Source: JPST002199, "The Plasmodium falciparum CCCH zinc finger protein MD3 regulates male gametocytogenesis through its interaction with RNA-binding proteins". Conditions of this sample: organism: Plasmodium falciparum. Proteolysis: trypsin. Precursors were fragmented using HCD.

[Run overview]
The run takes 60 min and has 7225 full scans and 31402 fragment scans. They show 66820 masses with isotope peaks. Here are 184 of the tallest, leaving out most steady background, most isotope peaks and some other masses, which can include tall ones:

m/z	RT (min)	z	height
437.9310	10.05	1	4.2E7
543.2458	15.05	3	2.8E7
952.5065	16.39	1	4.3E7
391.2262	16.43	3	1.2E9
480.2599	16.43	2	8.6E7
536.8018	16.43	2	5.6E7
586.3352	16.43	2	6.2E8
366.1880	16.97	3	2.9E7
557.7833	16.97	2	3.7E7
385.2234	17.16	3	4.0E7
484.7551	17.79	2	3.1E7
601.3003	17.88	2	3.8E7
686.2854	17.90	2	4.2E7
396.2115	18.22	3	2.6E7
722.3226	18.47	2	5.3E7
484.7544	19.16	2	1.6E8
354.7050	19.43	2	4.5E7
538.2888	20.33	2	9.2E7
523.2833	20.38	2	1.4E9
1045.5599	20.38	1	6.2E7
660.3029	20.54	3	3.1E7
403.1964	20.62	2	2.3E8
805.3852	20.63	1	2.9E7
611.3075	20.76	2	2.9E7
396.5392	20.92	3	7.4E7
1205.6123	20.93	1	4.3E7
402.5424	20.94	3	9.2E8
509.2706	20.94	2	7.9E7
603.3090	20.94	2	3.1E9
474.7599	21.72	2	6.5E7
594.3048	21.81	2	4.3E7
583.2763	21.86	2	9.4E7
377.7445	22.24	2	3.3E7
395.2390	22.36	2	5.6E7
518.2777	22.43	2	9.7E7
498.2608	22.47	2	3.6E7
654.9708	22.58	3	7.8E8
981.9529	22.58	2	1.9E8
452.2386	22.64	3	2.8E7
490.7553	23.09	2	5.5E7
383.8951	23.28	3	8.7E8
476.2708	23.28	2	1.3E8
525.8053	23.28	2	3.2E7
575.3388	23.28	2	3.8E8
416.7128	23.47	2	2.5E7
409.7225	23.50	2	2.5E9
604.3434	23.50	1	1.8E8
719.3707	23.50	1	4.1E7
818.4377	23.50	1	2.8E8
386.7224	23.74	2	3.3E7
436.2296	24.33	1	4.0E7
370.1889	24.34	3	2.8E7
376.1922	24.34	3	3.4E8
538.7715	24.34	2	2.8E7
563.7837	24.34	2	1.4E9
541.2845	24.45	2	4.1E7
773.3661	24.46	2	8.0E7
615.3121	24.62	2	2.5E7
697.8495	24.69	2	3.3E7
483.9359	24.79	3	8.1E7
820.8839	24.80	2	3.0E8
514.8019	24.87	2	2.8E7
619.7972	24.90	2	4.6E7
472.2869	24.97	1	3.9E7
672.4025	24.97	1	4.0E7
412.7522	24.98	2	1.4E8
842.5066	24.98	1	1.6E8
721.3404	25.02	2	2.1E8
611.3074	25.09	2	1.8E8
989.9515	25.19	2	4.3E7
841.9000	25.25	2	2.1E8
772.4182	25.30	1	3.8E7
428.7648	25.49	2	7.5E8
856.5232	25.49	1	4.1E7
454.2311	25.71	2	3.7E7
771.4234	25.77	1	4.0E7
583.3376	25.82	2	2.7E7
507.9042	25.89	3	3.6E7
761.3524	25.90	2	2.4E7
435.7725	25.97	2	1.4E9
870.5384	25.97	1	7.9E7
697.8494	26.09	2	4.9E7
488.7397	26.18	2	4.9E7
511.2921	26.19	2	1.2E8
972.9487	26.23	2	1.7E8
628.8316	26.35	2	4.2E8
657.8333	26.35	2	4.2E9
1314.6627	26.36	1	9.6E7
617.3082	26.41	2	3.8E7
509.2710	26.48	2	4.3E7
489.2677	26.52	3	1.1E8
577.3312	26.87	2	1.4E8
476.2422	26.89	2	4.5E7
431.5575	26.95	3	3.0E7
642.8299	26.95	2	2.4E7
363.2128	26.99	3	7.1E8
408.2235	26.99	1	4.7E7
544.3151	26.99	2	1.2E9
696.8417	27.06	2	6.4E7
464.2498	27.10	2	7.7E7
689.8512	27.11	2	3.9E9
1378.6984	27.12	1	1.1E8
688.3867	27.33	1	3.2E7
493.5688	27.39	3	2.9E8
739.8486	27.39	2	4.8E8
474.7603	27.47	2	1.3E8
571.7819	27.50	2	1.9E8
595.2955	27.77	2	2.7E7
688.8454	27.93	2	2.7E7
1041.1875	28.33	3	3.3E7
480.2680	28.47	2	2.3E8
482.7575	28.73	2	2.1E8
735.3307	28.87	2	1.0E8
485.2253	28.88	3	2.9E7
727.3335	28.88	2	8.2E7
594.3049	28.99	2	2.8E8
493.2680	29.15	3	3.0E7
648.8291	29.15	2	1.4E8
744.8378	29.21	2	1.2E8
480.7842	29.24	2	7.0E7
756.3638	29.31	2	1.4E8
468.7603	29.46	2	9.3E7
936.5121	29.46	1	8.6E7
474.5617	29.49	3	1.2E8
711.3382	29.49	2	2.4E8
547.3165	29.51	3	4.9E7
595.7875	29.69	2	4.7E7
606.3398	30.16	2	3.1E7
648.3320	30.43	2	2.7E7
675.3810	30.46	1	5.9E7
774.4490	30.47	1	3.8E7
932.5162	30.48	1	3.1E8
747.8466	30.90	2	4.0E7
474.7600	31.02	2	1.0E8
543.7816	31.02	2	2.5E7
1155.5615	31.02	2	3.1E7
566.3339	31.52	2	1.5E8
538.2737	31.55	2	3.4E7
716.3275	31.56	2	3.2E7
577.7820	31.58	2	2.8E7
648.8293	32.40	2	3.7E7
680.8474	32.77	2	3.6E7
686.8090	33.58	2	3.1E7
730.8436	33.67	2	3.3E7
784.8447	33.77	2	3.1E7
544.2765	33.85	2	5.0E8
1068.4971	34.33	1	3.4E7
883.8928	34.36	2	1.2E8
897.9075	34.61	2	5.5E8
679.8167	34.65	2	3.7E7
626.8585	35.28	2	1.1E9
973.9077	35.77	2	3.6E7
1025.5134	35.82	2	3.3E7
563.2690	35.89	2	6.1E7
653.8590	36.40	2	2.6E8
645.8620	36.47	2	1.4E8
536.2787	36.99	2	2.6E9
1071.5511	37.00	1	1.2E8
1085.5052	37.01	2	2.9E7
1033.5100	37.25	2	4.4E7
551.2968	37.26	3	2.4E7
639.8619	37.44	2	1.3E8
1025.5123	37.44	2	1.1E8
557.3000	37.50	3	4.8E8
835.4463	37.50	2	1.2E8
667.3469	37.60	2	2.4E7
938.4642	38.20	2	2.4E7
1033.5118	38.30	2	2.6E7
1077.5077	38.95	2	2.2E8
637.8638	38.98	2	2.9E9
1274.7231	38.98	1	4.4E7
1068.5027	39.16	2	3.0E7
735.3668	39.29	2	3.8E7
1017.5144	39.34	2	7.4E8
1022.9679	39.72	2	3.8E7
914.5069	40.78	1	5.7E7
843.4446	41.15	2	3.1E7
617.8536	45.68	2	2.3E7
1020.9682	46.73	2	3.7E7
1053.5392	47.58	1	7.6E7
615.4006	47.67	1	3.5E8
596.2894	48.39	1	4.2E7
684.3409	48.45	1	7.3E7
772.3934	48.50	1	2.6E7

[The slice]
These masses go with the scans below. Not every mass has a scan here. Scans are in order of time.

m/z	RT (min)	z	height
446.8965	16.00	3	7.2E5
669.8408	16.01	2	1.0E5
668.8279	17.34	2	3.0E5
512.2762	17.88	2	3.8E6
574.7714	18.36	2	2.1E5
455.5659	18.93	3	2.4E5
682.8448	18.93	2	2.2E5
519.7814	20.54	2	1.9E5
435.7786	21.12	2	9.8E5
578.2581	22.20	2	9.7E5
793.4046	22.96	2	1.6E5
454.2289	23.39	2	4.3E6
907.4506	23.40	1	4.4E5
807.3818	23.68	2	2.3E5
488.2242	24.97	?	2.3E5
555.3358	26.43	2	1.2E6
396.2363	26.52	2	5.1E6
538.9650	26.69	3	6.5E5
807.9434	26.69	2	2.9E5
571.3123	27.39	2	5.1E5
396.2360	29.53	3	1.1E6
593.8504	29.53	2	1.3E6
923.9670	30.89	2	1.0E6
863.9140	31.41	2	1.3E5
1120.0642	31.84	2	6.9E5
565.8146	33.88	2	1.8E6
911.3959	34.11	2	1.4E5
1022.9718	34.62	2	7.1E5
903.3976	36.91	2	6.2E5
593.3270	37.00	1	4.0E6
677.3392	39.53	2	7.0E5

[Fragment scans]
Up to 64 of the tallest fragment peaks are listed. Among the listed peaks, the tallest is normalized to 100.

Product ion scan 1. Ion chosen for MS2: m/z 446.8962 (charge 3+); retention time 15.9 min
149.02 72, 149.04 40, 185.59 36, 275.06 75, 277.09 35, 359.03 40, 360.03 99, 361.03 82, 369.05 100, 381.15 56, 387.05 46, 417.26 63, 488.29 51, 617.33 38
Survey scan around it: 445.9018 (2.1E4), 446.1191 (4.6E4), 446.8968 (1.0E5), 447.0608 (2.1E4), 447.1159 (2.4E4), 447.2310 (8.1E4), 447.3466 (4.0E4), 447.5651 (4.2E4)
Top candidate: NEHIIDEANRK, 90%
Marked peaks:
381.15,b(3)
417.26,y(3)
488.29,y(4)
617.33,y(5)

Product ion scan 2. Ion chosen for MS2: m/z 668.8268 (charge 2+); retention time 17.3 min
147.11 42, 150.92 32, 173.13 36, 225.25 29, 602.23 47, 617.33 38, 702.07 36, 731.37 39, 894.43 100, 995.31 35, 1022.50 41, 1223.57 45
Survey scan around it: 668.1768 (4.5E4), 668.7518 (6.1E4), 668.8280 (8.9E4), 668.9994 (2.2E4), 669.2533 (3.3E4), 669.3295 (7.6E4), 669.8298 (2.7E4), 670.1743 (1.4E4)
Top candidate: ISNQYNNENIK, 99%
Marked peaks:
147.11,y(1)
173.13,a(2)
617.33,y(5)
731.37,y(6)
894.43,y(7)
1022.50,y(8)
1223.57,y(10)

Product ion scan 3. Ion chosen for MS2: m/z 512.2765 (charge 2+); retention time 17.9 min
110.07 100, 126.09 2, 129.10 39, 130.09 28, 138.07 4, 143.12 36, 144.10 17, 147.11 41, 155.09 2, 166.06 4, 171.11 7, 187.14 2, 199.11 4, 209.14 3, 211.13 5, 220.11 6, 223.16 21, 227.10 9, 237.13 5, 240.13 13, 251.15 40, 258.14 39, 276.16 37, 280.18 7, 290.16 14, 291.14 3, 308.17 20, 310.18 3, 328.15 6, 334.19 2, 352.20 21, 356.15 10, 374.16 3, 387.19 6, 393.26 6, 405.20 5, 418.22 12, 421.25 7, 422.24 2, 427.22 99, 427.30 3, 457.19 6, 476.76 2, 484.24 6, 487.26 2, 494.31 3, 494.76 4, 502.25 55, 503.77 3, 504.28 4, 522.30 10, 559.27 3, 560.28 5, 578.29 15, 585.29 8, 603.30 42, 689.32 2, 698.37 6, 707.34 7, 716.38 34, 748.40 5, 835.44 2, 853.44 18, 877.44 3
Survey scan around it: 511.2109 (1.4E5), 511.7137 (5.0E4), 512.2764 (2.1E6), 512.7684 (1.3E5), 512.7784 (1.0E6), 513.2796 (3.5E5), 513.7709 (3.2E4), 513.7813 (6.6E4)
Top candidate: IHGLTPEEK, 60%; alternatively IHGTLPEEK, 15%
The order of two neighbouring residues is in doubt.
Marked peaks under the best match:
110.07,immonium H
129.10,y(1)-18
130.09,y(1)-17
143.12,GL-28 internal
147.11,y(1)
171.11,GL internal
199.11,TP internal
211.13,b(4)^2
223.16,a(2)
227.10,PE internal
251.15,b(2)
258.14,y(2)-18
276.16,y(2)
280.18,a(3)
290.16,b(3)-18
308.17,b(3)
310.18,b(6)^2
328.15,TPE internal
356.15,PEE internal
387.19,y(3)-18
393.26,a(4)
421.25,b(4)
457.19,TPEE internal
484.24,y(4)-18
494.31,a(5)
502.25,y(4)
503.77,p-17^2
522.30,b(5)
585.29,y(5)-18
603.30,y(5)
698.37,y(6)-18
716.38,y(6)
748.40,b(7)
877.44,b(8)

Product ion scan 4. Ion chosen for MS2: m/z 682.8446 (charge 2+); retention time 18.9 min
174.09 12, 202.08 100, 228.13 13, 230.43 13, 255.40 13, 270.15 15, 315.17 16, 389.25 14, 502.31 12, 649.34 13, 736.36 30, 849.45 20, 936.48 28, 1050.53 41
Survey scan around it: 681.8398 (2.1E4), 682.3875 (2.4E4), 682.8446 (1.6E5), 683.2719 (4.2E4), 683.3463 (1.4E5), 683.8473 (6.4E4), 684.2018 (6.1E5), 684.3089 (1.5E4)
Top candidate: SNINSLSMENKK, 99%
Marked peaks:
174.09,a(2)
202.08,b(2)
228.13,NI internal
315.17,b(3)
389.25,y(3)
649.34,y(5)
736.36,y(6)
849.45,y(7)
936.48,y(8)
1050.53,y(9)

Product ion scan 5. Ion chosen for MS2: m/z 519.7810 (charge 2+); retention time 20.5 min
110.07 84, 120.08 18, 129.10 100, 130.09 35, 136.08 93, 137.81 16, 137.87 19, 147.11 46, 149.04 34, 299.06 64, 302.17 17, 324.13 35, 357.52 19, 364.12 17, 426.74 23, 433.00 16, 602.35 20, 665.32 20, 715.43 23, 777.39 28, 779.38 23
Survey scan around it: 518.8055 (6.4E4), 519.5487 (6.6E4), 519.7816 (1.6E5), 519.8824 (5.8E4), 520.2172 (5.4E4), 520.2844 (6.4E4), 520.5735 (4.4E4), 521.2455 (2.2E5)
Top candidate: DAHIVENIK, 95%
Marked peaks:
110.07,immonium H
129.10,y(1)-18
130.09,y(1)-17
147.11,y(1)
324.13,b(3)
426.74,y(7)^2
602.35,y(5)
665.32,b(6)
715.43,y(6)
779.38,b(7)

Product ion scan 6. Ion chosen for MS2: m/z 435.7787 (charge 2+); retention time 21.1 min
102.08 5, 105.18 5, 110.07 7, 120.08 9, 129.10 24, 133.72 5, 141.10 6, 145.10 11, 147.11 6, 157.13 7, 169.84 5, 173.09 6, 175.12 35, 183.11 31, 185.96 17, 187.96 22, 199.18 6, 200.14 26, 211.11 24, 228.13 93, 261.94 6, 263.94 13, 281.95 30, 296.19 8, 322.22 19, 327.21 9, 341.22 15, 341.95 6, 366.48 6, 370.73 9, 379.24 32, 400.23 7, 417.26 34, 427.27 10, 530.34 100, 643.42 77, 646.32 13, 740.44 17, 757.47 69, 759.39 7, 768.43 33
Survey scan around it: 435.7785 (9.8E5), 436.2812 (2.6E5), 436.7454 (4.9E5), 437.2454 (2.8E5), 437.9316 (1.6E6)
Top candidate: LNILNKR, 85%
Marked peaks:
175.12,y(1)
200.14,a(2)
211.11,b(2)-17
228.13,b(2)
322.22,y(5)^2
341.22,b(3)
370.73,y(6)-17^2
379.24,y(6)^2
400.23,y(3)-17
417.26,y(3)
427.27,p-17^2
530.34,y(4)
643.42,y(5)
740.44,y(6)-17
757.47,y(6)

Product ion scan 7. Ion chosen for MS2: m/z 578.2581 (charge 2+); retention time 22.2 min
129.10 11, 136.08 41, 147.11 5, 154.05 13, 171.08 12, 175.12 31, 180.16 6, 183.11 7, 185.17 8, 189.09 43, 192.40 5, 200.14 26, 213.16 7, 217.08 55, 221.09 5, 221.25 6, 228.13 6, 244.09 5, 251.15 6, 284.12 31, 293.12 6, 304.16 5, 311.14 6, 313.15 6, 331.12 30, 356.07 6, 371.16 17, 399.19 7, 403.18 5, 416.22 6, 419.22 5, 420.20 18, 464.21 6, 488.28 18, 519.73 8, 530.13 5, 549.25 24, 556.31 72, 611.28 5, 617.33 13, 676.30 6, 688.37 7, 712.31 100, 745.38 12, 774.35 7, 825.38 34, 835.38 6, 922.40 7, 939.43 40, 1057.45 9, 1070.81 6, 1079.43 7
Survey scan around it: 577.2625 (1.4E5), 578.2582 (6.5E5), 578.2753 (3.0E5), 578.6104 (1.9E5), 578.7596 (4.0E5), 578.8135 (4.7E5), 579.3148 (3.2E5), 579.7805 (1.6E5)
Top candidate: SENIYENMR, 99%
Marked peaks:
136.08,immonium Y
175.12,y(1)
189.09,a(2)
200.14,NI-28 internal
217.08,b(2)
228.13,NI internal
244.09,EN internal
331.12,b(3)
403.18,y(3)-17
420.20,y(3)
549.25,y(4)
712.31,y(5)
922.40,y(7)-17
939.43,y(7)

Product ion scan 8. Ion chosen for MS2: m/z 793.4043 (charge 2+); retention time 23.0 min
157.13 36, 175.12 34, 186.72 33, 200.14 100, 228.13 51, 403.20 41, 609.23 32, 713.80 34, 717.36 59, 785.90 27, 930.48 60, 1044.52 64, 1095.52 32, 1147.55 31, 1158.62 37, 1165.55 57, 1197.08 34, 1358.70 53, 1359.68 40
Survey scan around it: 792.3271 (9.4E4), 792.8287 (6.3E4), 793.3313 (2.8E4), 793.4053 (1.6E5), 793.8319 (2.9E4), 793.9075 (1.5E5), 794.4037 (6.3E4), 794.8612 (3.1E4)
Top candidate: NISNINNVNSINNR, 90%
Marked peaks:
175.12,y(1)
200.14,a(2)
228.13,b(2)
403.20,y(3)
717.36,y(6)
930.48,y(8)
1044.52,y(9)

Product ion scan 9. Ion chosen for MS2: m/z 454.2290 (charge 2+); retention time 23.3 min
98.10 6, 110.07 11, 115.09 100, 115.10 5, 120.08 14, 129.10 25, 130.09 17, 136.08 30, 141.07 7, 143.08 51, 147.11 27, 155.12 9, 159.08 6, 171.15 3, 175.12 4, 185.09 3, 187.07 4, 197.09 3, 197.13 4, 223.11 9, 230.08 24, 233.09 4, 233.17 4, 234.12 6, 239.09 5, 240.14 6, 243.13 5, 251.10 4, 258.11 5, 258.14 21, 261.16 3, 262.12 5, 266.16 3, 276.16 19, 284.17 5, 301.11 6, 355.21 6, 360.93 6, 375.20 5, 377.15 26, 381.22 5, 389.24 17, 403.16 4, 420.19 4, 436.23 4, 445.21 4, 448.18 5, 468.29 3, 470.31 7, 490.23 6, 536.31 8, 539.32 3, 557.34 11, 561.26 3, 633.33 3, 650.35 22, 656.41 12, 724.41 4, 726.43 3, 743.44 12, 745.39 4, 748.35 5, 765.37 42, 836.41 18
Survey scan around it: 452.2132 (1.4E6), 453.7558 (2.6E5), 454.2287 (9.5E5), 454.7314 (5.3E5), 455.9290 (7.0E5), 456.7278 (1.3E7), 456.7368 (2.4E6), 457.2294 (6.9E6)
Top candidate: AADNFLEK, 99%
Marked peaks:
115.09,a(2)
120.08,immonium F
129.10,y(1)-18
130.09,y(1)-17
143.08,b(2)
147.11,y(1)
159.08,AD-28 internal
187.07,AD internal
230.08,DN internal
234.12,NF-28 internal
243.13,LE internal
258.11,b(3)
258.14,y(2)-18
262.12,NF internal
276.16,y(2)
301.11,ADN internal
375.20,NFL internal
377.15,DNF internal
389.24,y(3)
448.18,ADNF internal
536.31,y(4)
633.33,y(5)-17
650.35,y(5)
748.35,y(6)-17
765.37,y(6)
836.41,y(7)

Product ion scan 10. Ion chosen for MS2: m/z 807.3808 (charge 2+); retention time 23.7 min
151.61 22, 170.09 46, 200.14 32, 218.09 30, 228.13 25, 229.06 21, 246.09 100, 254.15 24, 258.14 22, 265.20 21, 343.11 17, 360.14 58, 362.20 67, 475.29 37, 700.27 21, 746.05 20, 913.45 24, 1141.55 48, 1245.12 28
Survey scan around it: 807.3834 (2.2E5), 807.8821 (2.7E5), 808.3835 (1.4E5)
Top candidate: NMNINNSSTYISQK, 90%
Marked peaks:
200.14,NI-28 internal
218.09,a(2)
228.13,NI internal
229.06,b(2)-17
246.09,b(2)
258.14,y(2)-17
343.11,b(3)-17
360.14,b(3)
362.20,y(3)
475.29,y(4)
913.45,y(8)
1141.55,y(10)

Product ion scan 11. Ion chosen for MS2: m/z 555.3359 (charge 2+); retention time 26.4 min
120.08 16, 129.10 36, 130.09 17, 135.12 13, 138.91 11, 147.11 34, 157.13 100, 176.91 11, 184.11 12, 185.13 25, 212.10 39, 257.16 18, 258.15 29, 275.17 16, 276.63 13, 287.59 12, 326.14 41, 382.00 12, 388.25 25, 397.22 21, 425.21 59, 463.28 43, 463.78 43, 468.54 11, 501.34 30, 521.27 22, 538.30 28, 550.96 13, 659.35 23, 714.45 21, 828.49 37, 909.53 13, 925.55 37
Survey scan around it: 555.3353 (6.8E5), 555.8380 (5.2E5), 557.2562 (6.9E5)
Top candidate: AIPNNVIIQK, 99%
Marked peaks:
129.10,y(1)-18
130.09,y(1)-17
147.11,y(1)
157.13,a(2)
184.11,PN-28 internal
185.13,b(2)
212.10,PN internal
257.16,y(2)-18
258.15,y(2)-17
275.17,y(2)
326.14,PNN internal
388.25,y(3)
425.21,PNNV internal
463.28,y(8)^2
463.78,y(8)^2 iso1
501.34,y(4)
538.30,PNNVI internal
714.45,y(6)
828.49,y(7)
925.55,y(8)

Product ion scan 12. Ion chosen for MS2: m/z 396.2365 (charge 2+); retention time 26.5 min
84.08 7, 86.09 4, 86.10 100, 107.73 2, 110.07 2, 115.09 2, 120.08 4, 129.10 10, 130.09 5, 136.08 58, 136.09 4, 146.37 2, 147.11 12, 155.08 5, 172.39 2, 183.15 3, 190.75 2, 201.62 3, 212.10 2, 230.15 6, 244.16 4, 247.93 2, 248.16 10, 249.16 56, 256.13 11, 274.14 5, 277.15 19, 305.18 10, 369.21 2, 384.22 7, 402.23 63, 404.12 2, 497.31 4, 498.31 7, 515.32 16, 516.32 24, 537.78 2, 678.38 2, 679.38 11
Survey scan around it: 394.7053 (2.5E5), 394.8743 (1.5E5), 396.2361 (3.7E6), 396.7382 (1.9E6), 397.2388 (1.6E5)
Top candidate: LYIPGTK, 99%
Marked peaks:
84.08,immonium K-17
86.10,immonium L/I
129.10,y(1)-18
130.09,y(1)-17
136.08,immonium Y
147.11,y(1)
155.08,PG internal
201.62,y(4)^2
230.15,y(2)-18
248.16,y(2)
249.16,a(2)
256.13,PGT internal
277.15,b(2)
305.18,y(3)
384.22,y(4)-18
402.23,y(4)
497.31,y(5)-18
515.32,y(5)
678.38,y(6)

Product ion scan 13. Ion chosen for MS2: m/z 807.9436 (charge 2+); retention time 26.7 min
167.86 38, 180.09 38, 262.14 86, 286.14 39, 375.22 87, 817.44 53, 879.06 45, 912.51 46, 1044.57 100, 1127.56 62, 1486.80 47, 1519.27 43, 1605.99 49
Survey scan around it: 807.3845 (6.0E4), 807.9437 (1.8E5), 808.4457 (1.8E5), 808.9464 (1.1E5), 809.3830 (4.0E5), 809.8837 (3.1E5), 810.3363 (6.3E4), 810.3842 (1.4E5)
Top candidate: KNNTININNTIIDK, 99%
Marked peaks:
262.14,y(2)
375.22,y(3)
817.44,y(7)
912.51,b(8)
1044.57,y(9)
1127.56,b(10)
1486.80,y(13)

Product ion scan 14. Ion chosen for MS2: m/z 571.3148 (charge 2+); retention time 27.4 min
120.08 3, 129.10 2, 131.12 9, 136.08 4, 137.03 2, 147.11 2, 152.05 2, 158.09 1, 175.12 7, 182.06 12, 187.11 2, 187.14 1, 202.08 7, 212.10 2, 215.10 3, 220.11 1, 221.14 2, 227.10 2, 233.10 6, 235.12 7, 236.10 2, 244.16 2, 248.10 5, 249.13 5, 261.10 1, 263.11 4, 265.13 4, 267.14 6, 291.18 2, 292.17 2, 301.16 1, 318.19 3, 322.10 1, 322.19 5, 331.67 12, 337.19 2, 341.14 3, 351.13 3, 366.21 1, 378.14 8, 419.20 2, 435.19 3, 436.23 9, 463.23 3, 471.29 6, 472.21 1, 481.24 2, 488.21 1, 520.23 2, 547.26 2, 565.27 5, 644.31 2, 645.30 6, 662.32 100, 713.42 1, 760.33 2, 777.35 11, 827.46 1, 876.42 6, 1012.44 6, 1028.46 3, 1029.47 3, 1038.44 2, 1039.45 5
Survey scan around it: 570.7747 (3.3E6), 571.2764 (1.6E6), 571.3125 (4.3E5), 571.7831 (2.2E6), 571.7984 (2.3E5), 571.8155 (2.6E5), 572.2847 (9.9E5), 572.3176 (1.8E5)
Top candidate: SNLNLEPNIK, 90%
Marked peaks:
129.10,y(1)-18
147.11,y(1)
202.08,b(2)
471.29,y(4)
713.42,y(6)
827.46,y(7)

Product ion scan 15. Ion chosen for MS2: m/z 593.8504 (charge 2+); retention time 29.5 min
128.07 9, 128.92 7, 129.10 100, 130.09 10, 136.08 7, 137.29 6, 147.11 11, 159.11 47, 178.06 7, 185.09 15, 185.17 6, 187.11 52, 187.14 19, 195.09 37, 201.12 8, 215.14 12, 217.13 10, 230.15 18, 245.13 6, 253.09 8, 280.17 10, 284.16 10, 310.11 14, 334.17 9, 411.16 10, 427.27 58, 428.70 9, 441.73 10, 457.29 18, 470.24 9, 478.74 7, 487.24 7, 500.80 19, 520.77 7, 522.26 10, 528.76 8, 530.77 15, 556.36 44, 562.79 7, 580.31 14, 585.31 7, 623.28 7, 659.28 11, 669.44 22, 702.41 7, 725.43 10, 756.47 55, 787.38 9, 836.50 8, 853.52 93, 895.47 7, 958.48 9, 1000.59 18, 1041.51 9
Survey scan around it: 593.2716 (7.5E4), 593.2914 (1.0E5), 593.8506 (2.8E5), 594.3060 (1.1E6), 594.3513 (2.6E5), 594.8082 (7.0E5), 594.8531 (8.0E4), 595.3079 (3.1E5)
Top candidate: SVFPSIVGRPK, 99%
Marked peaks:
129.10,y(1)-18
130.09,y(1)-17
147.11,y(1)
159.11,a(2)
185.09,PS internal
187.11,b(2)
201.12,SI internal
217.13,FP-28 internal
245.13,FP internal
334.17,b(3)
427.27,y(8)^2
457.29,y(4)
500.80,y(9)^2
556.36,y(5)
669.44,y(6)
756.47,y(7)
836.50,y(8)-17
853.52,y(8)
1000.59,y(9)

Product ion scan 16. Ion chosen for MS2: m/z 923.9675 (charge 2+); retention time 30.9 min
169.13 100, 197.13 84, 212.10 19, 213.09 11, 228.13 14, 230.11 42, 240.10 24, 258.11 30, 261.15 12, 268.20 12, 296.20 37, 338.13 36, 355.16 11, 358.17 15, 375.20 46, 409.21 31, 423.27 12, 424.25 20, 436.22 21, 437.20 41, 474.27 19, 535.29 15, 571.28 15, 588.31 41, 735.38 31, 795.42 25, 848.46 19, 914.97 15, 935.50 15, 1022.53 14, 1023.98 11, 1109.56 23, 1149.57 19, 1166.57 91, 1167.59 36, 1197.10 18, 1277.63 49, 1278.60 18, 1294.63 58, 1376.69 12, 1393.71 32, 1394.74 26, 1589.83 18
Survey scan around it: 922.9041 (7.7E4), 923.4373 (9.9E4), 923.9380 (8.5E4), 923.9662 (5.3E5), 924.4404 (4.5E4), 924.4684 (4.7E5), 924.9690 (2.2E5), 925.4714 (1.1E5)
Top candidate: QEPVVQGSSSLFNVNNK, 99%
Marked peaks:
169.13,PV-28 internal
197.13,PV internal
228.13,VQ internal
230.11,a(2)
240.10,b(2)-18
258.11,b(2)
261.15,y(2)
296.20,PVV internal
338.13,b(3)-17
355.16,b(3)
358.17,y(3)-17
375.20,y(3)
424.25,PVVQ internal
436.22,b(4)-18
437.20,b(4)-17
474.27,y(4)
535.29,b(5)-18
571.28,y(5)-17
588.31,y(5)
735.38,y(6)
795.42,y(15)^2
848.46,y(7)
914.97,p-18^2
935.50,y(8)
1022.53,y(9)
1109.56,y(10)
1149.57,y(11)-17
1166.57,y(11)
1277.63,y(12)-17
1294.63,y(12)
1376.69,y(13)-17
1393.71,y(13)
1589.83,y(15)

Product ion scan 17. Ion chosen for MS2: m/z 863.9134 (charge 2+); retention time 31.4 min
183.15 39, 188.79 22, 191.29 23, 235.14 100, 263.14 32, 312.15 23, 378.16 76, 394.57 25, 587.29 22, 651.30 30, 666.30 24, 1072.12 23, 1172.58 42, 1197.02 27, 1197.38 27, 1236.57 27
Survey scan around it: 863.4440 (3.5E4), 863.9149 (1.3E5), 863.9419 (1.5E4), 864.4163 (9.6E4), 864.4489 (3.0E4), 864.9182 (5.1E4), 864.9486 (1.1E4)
Top candidate: YVDLTQDQIDELM[Oxidation]K, 90%
Marked peaks:
235.14,a(2)
263.14,b(2)
378.16,b(3)
651.30,y(5)
1172.58,y(10)-64
1236.57,y(10)

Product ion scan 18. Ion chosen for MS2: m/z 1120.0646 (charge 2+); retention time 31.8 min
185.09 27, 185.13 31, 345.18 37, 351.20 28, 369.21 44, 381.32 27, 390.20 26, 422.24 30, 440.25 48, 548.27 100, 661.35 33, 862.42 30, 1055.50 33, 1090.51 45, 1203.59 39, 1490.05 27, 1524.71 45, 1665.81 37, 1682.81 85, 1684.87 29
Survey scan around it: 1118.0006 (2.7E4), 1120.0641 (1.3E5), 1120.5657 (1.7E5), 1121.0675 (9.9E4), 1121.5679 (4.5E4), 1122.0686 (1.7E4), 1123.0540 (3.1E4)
Top candidate: AITTAVGTSSFINNSNIGTENK, 90%
Marked peaks:
345.18,VGTS internal
369.21,b(4)-18
390.20,y(3)
440.25,b(5)-18
548.27,y(5)
661.35,y(6)
862.42,y(8)
1090.51,y(10)
1203.59,y(11)
1524.71,y(14)
1682.81,y(16)

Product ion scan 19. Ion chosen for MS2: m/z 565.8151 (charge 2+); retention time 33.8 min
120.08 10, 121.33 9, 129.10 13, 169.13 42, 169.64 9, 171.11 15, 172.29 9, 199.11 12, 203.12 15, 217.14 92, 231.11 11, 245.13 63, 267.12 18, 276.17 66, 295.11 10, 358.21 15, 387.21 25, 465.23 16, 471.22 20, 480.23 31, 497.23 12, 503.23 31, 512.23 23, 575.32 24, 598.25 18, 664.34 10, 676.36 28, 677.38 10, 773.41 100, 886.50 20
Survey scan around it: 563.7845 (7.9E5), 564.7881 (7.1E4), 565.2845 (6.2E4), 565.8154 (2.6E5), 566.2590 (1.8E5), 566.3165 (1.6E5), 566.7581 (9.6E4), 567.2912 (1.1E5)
Top candidate: IMLPTAIDTR, 99%
Marked peaks:
171.11,PT-28 internal
199.11,PT internal
217.14,a(2)
245.13,b(2)
276.17,y(2)
358.21,b(3)
387.21,y(7)^2
575.32,y(5)
676.36,y(6)
773.41,y(7)
886.50,y(8)

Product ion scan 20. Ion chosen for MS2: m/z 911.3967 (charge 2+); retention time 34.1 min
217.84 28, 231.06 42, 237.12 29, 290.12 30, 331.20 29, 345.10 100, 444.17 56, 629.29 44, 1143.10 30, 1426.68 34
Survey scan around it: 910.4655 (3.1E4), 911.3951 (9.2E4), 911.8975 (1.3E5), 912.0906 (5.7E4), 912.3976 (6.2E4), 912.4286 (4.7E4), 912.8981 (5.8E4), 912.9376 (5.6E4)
Top candidate: DDNVLNTYEESFTM[Oxidation]K, 90%
Marked peaks:
231.06,b(2)
331.20,y(3)-64
345.10,b(3)
444.17,b(4)
629.29,y(5)

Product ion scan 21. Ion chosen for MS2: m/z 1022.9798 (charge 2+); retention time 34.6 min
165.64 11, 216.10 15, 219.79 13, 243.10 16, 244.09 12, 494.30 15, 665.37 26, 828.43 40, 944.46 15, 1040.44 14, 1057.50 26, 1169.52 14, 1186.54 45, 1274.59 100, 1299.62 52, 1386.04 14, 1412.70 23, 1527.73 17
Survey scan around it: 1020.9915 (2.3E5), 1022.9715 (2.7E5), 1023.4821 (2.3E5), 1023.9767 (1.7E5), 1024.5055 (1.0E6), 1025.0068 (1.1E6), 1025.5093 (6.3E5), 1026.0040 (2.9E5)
Top candidate: SSTNQDILENDYGNSFLK, 90%
Marked peaks:
216.10,TN internal
244.09,QD internal
494.30,y(4)
665.37,y(6)
828.43,y(7)
1057.50,y(9)
1169.52,y(10)-17
1186.54,y(10)
1299.62,y(11)
1412.70,y(12)
1527.73,y(13)

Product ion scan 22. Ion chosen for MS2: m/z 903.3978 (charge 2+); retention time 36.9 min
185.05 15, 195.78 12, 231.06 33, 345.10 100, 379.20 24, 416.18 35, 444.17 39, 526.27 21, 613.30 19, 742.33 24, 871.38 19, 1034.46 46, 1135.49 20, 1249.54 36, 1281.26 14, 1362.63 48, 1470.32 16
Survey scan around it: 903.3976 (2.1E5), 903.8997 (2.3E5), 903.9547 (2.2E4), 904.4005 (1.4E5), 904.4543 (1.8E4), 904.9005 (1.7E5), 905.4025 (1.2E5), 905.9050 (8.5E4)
Against scan 20, this peptide measures about 16.00 Da lighter. The peaks in common include scan 20's b(2), b(3) and b(4). Moved by the same mass: scan 20's y(5) to 613.30.
Top candidate: DDNVLNTYEESFTMK, 99%
Marked peaks:
231.06,b(2)
345.10,b(3)
379.20,y(3)
416.18,a(4)
444.17,b(4)
526.27,y(4)
613.30,y(5)
742.33,y(6)
871.38,y(7)
1034.46,y(8)
1135.49,y(9)
1249.54,y(10)
1362.63,y(11)

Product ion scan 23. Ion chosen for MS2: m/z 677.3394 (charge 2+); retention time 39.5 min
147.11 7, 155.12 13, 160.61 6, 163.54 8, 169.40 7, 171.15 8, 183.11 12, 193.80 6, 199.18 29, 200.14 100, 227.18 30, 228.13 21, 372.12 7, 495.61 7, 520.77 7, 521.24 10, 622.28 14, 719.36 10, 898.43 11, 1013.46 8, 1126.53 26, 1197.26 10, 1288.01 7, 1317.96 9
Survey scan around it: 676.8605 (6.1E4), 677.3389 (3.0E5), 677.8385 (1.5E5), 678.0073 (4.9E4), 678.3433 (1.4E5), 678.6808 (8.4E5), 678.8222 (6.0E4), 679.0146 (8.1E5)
Top candidate: NILDYITMENK, 99%
Marked peaks:
147.11,y(1)
199.18,IL-28 internal
200.14,a(2)
227.18,IL internal
228.13,b(2)
521.24,y(4)
622.28,y(5)
898.43,y(7)
1013.46,y(8)
1126.53,y(9)

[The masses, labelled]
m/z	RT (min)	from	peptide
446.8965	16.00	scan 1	NEHIIDEANRK
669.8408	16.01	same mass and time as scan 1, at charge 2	NEHIIDEANRK
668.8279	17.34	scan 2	ISNQYNNENIK
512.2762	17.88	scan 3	IHGLTPEEK (uncertain)
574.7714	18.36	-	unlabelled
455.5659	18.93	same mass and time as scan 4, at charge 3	SNINSLSMENKK
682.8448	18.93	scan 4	SNINSLSMENKK
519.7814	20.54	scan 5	DAHIVENIK
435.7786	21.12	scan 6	LNILNKR
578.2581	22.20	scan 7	SENIYENMR
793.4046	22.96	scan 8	NISNINNVNSINNR
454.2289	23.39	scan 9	AADNFLEK
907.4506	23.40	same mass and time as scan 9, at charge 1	AADNFLEK
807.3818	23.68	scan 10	NMNINNSSTYISQK
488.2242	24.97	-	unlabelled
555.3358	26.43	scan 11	AIPNNVIIQK
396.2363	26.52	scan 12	LYIPGTK
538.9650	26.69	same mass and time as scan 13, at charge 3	KNNTININNTIIDK
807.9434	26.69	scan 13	KNNTININNTIIDK
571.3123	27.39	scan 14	SNLNLEPNIK
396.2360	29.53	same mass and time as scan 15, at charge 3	SVFPSIVGRPK
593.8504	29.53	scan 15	SVFPSIVGRPK
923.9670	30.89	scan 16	QEPVVQGSSSLFNVNNK
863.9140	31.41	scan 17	YVDLTQDQIDELM[Oxidation]K
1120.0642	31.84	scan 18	AITTAVGTSSFINNSNIGTENK
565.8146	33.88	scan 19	IMLPTAIDTR
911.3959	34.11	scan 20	DDNVLNTYEESFTM[Oxidation]K
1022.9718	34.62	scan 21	SSTNQDILENDYGNSFLK
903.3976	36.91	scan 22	DDNVLNTYEESFTMK
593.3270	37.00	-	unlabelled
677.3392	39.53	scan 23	NILDYITMENK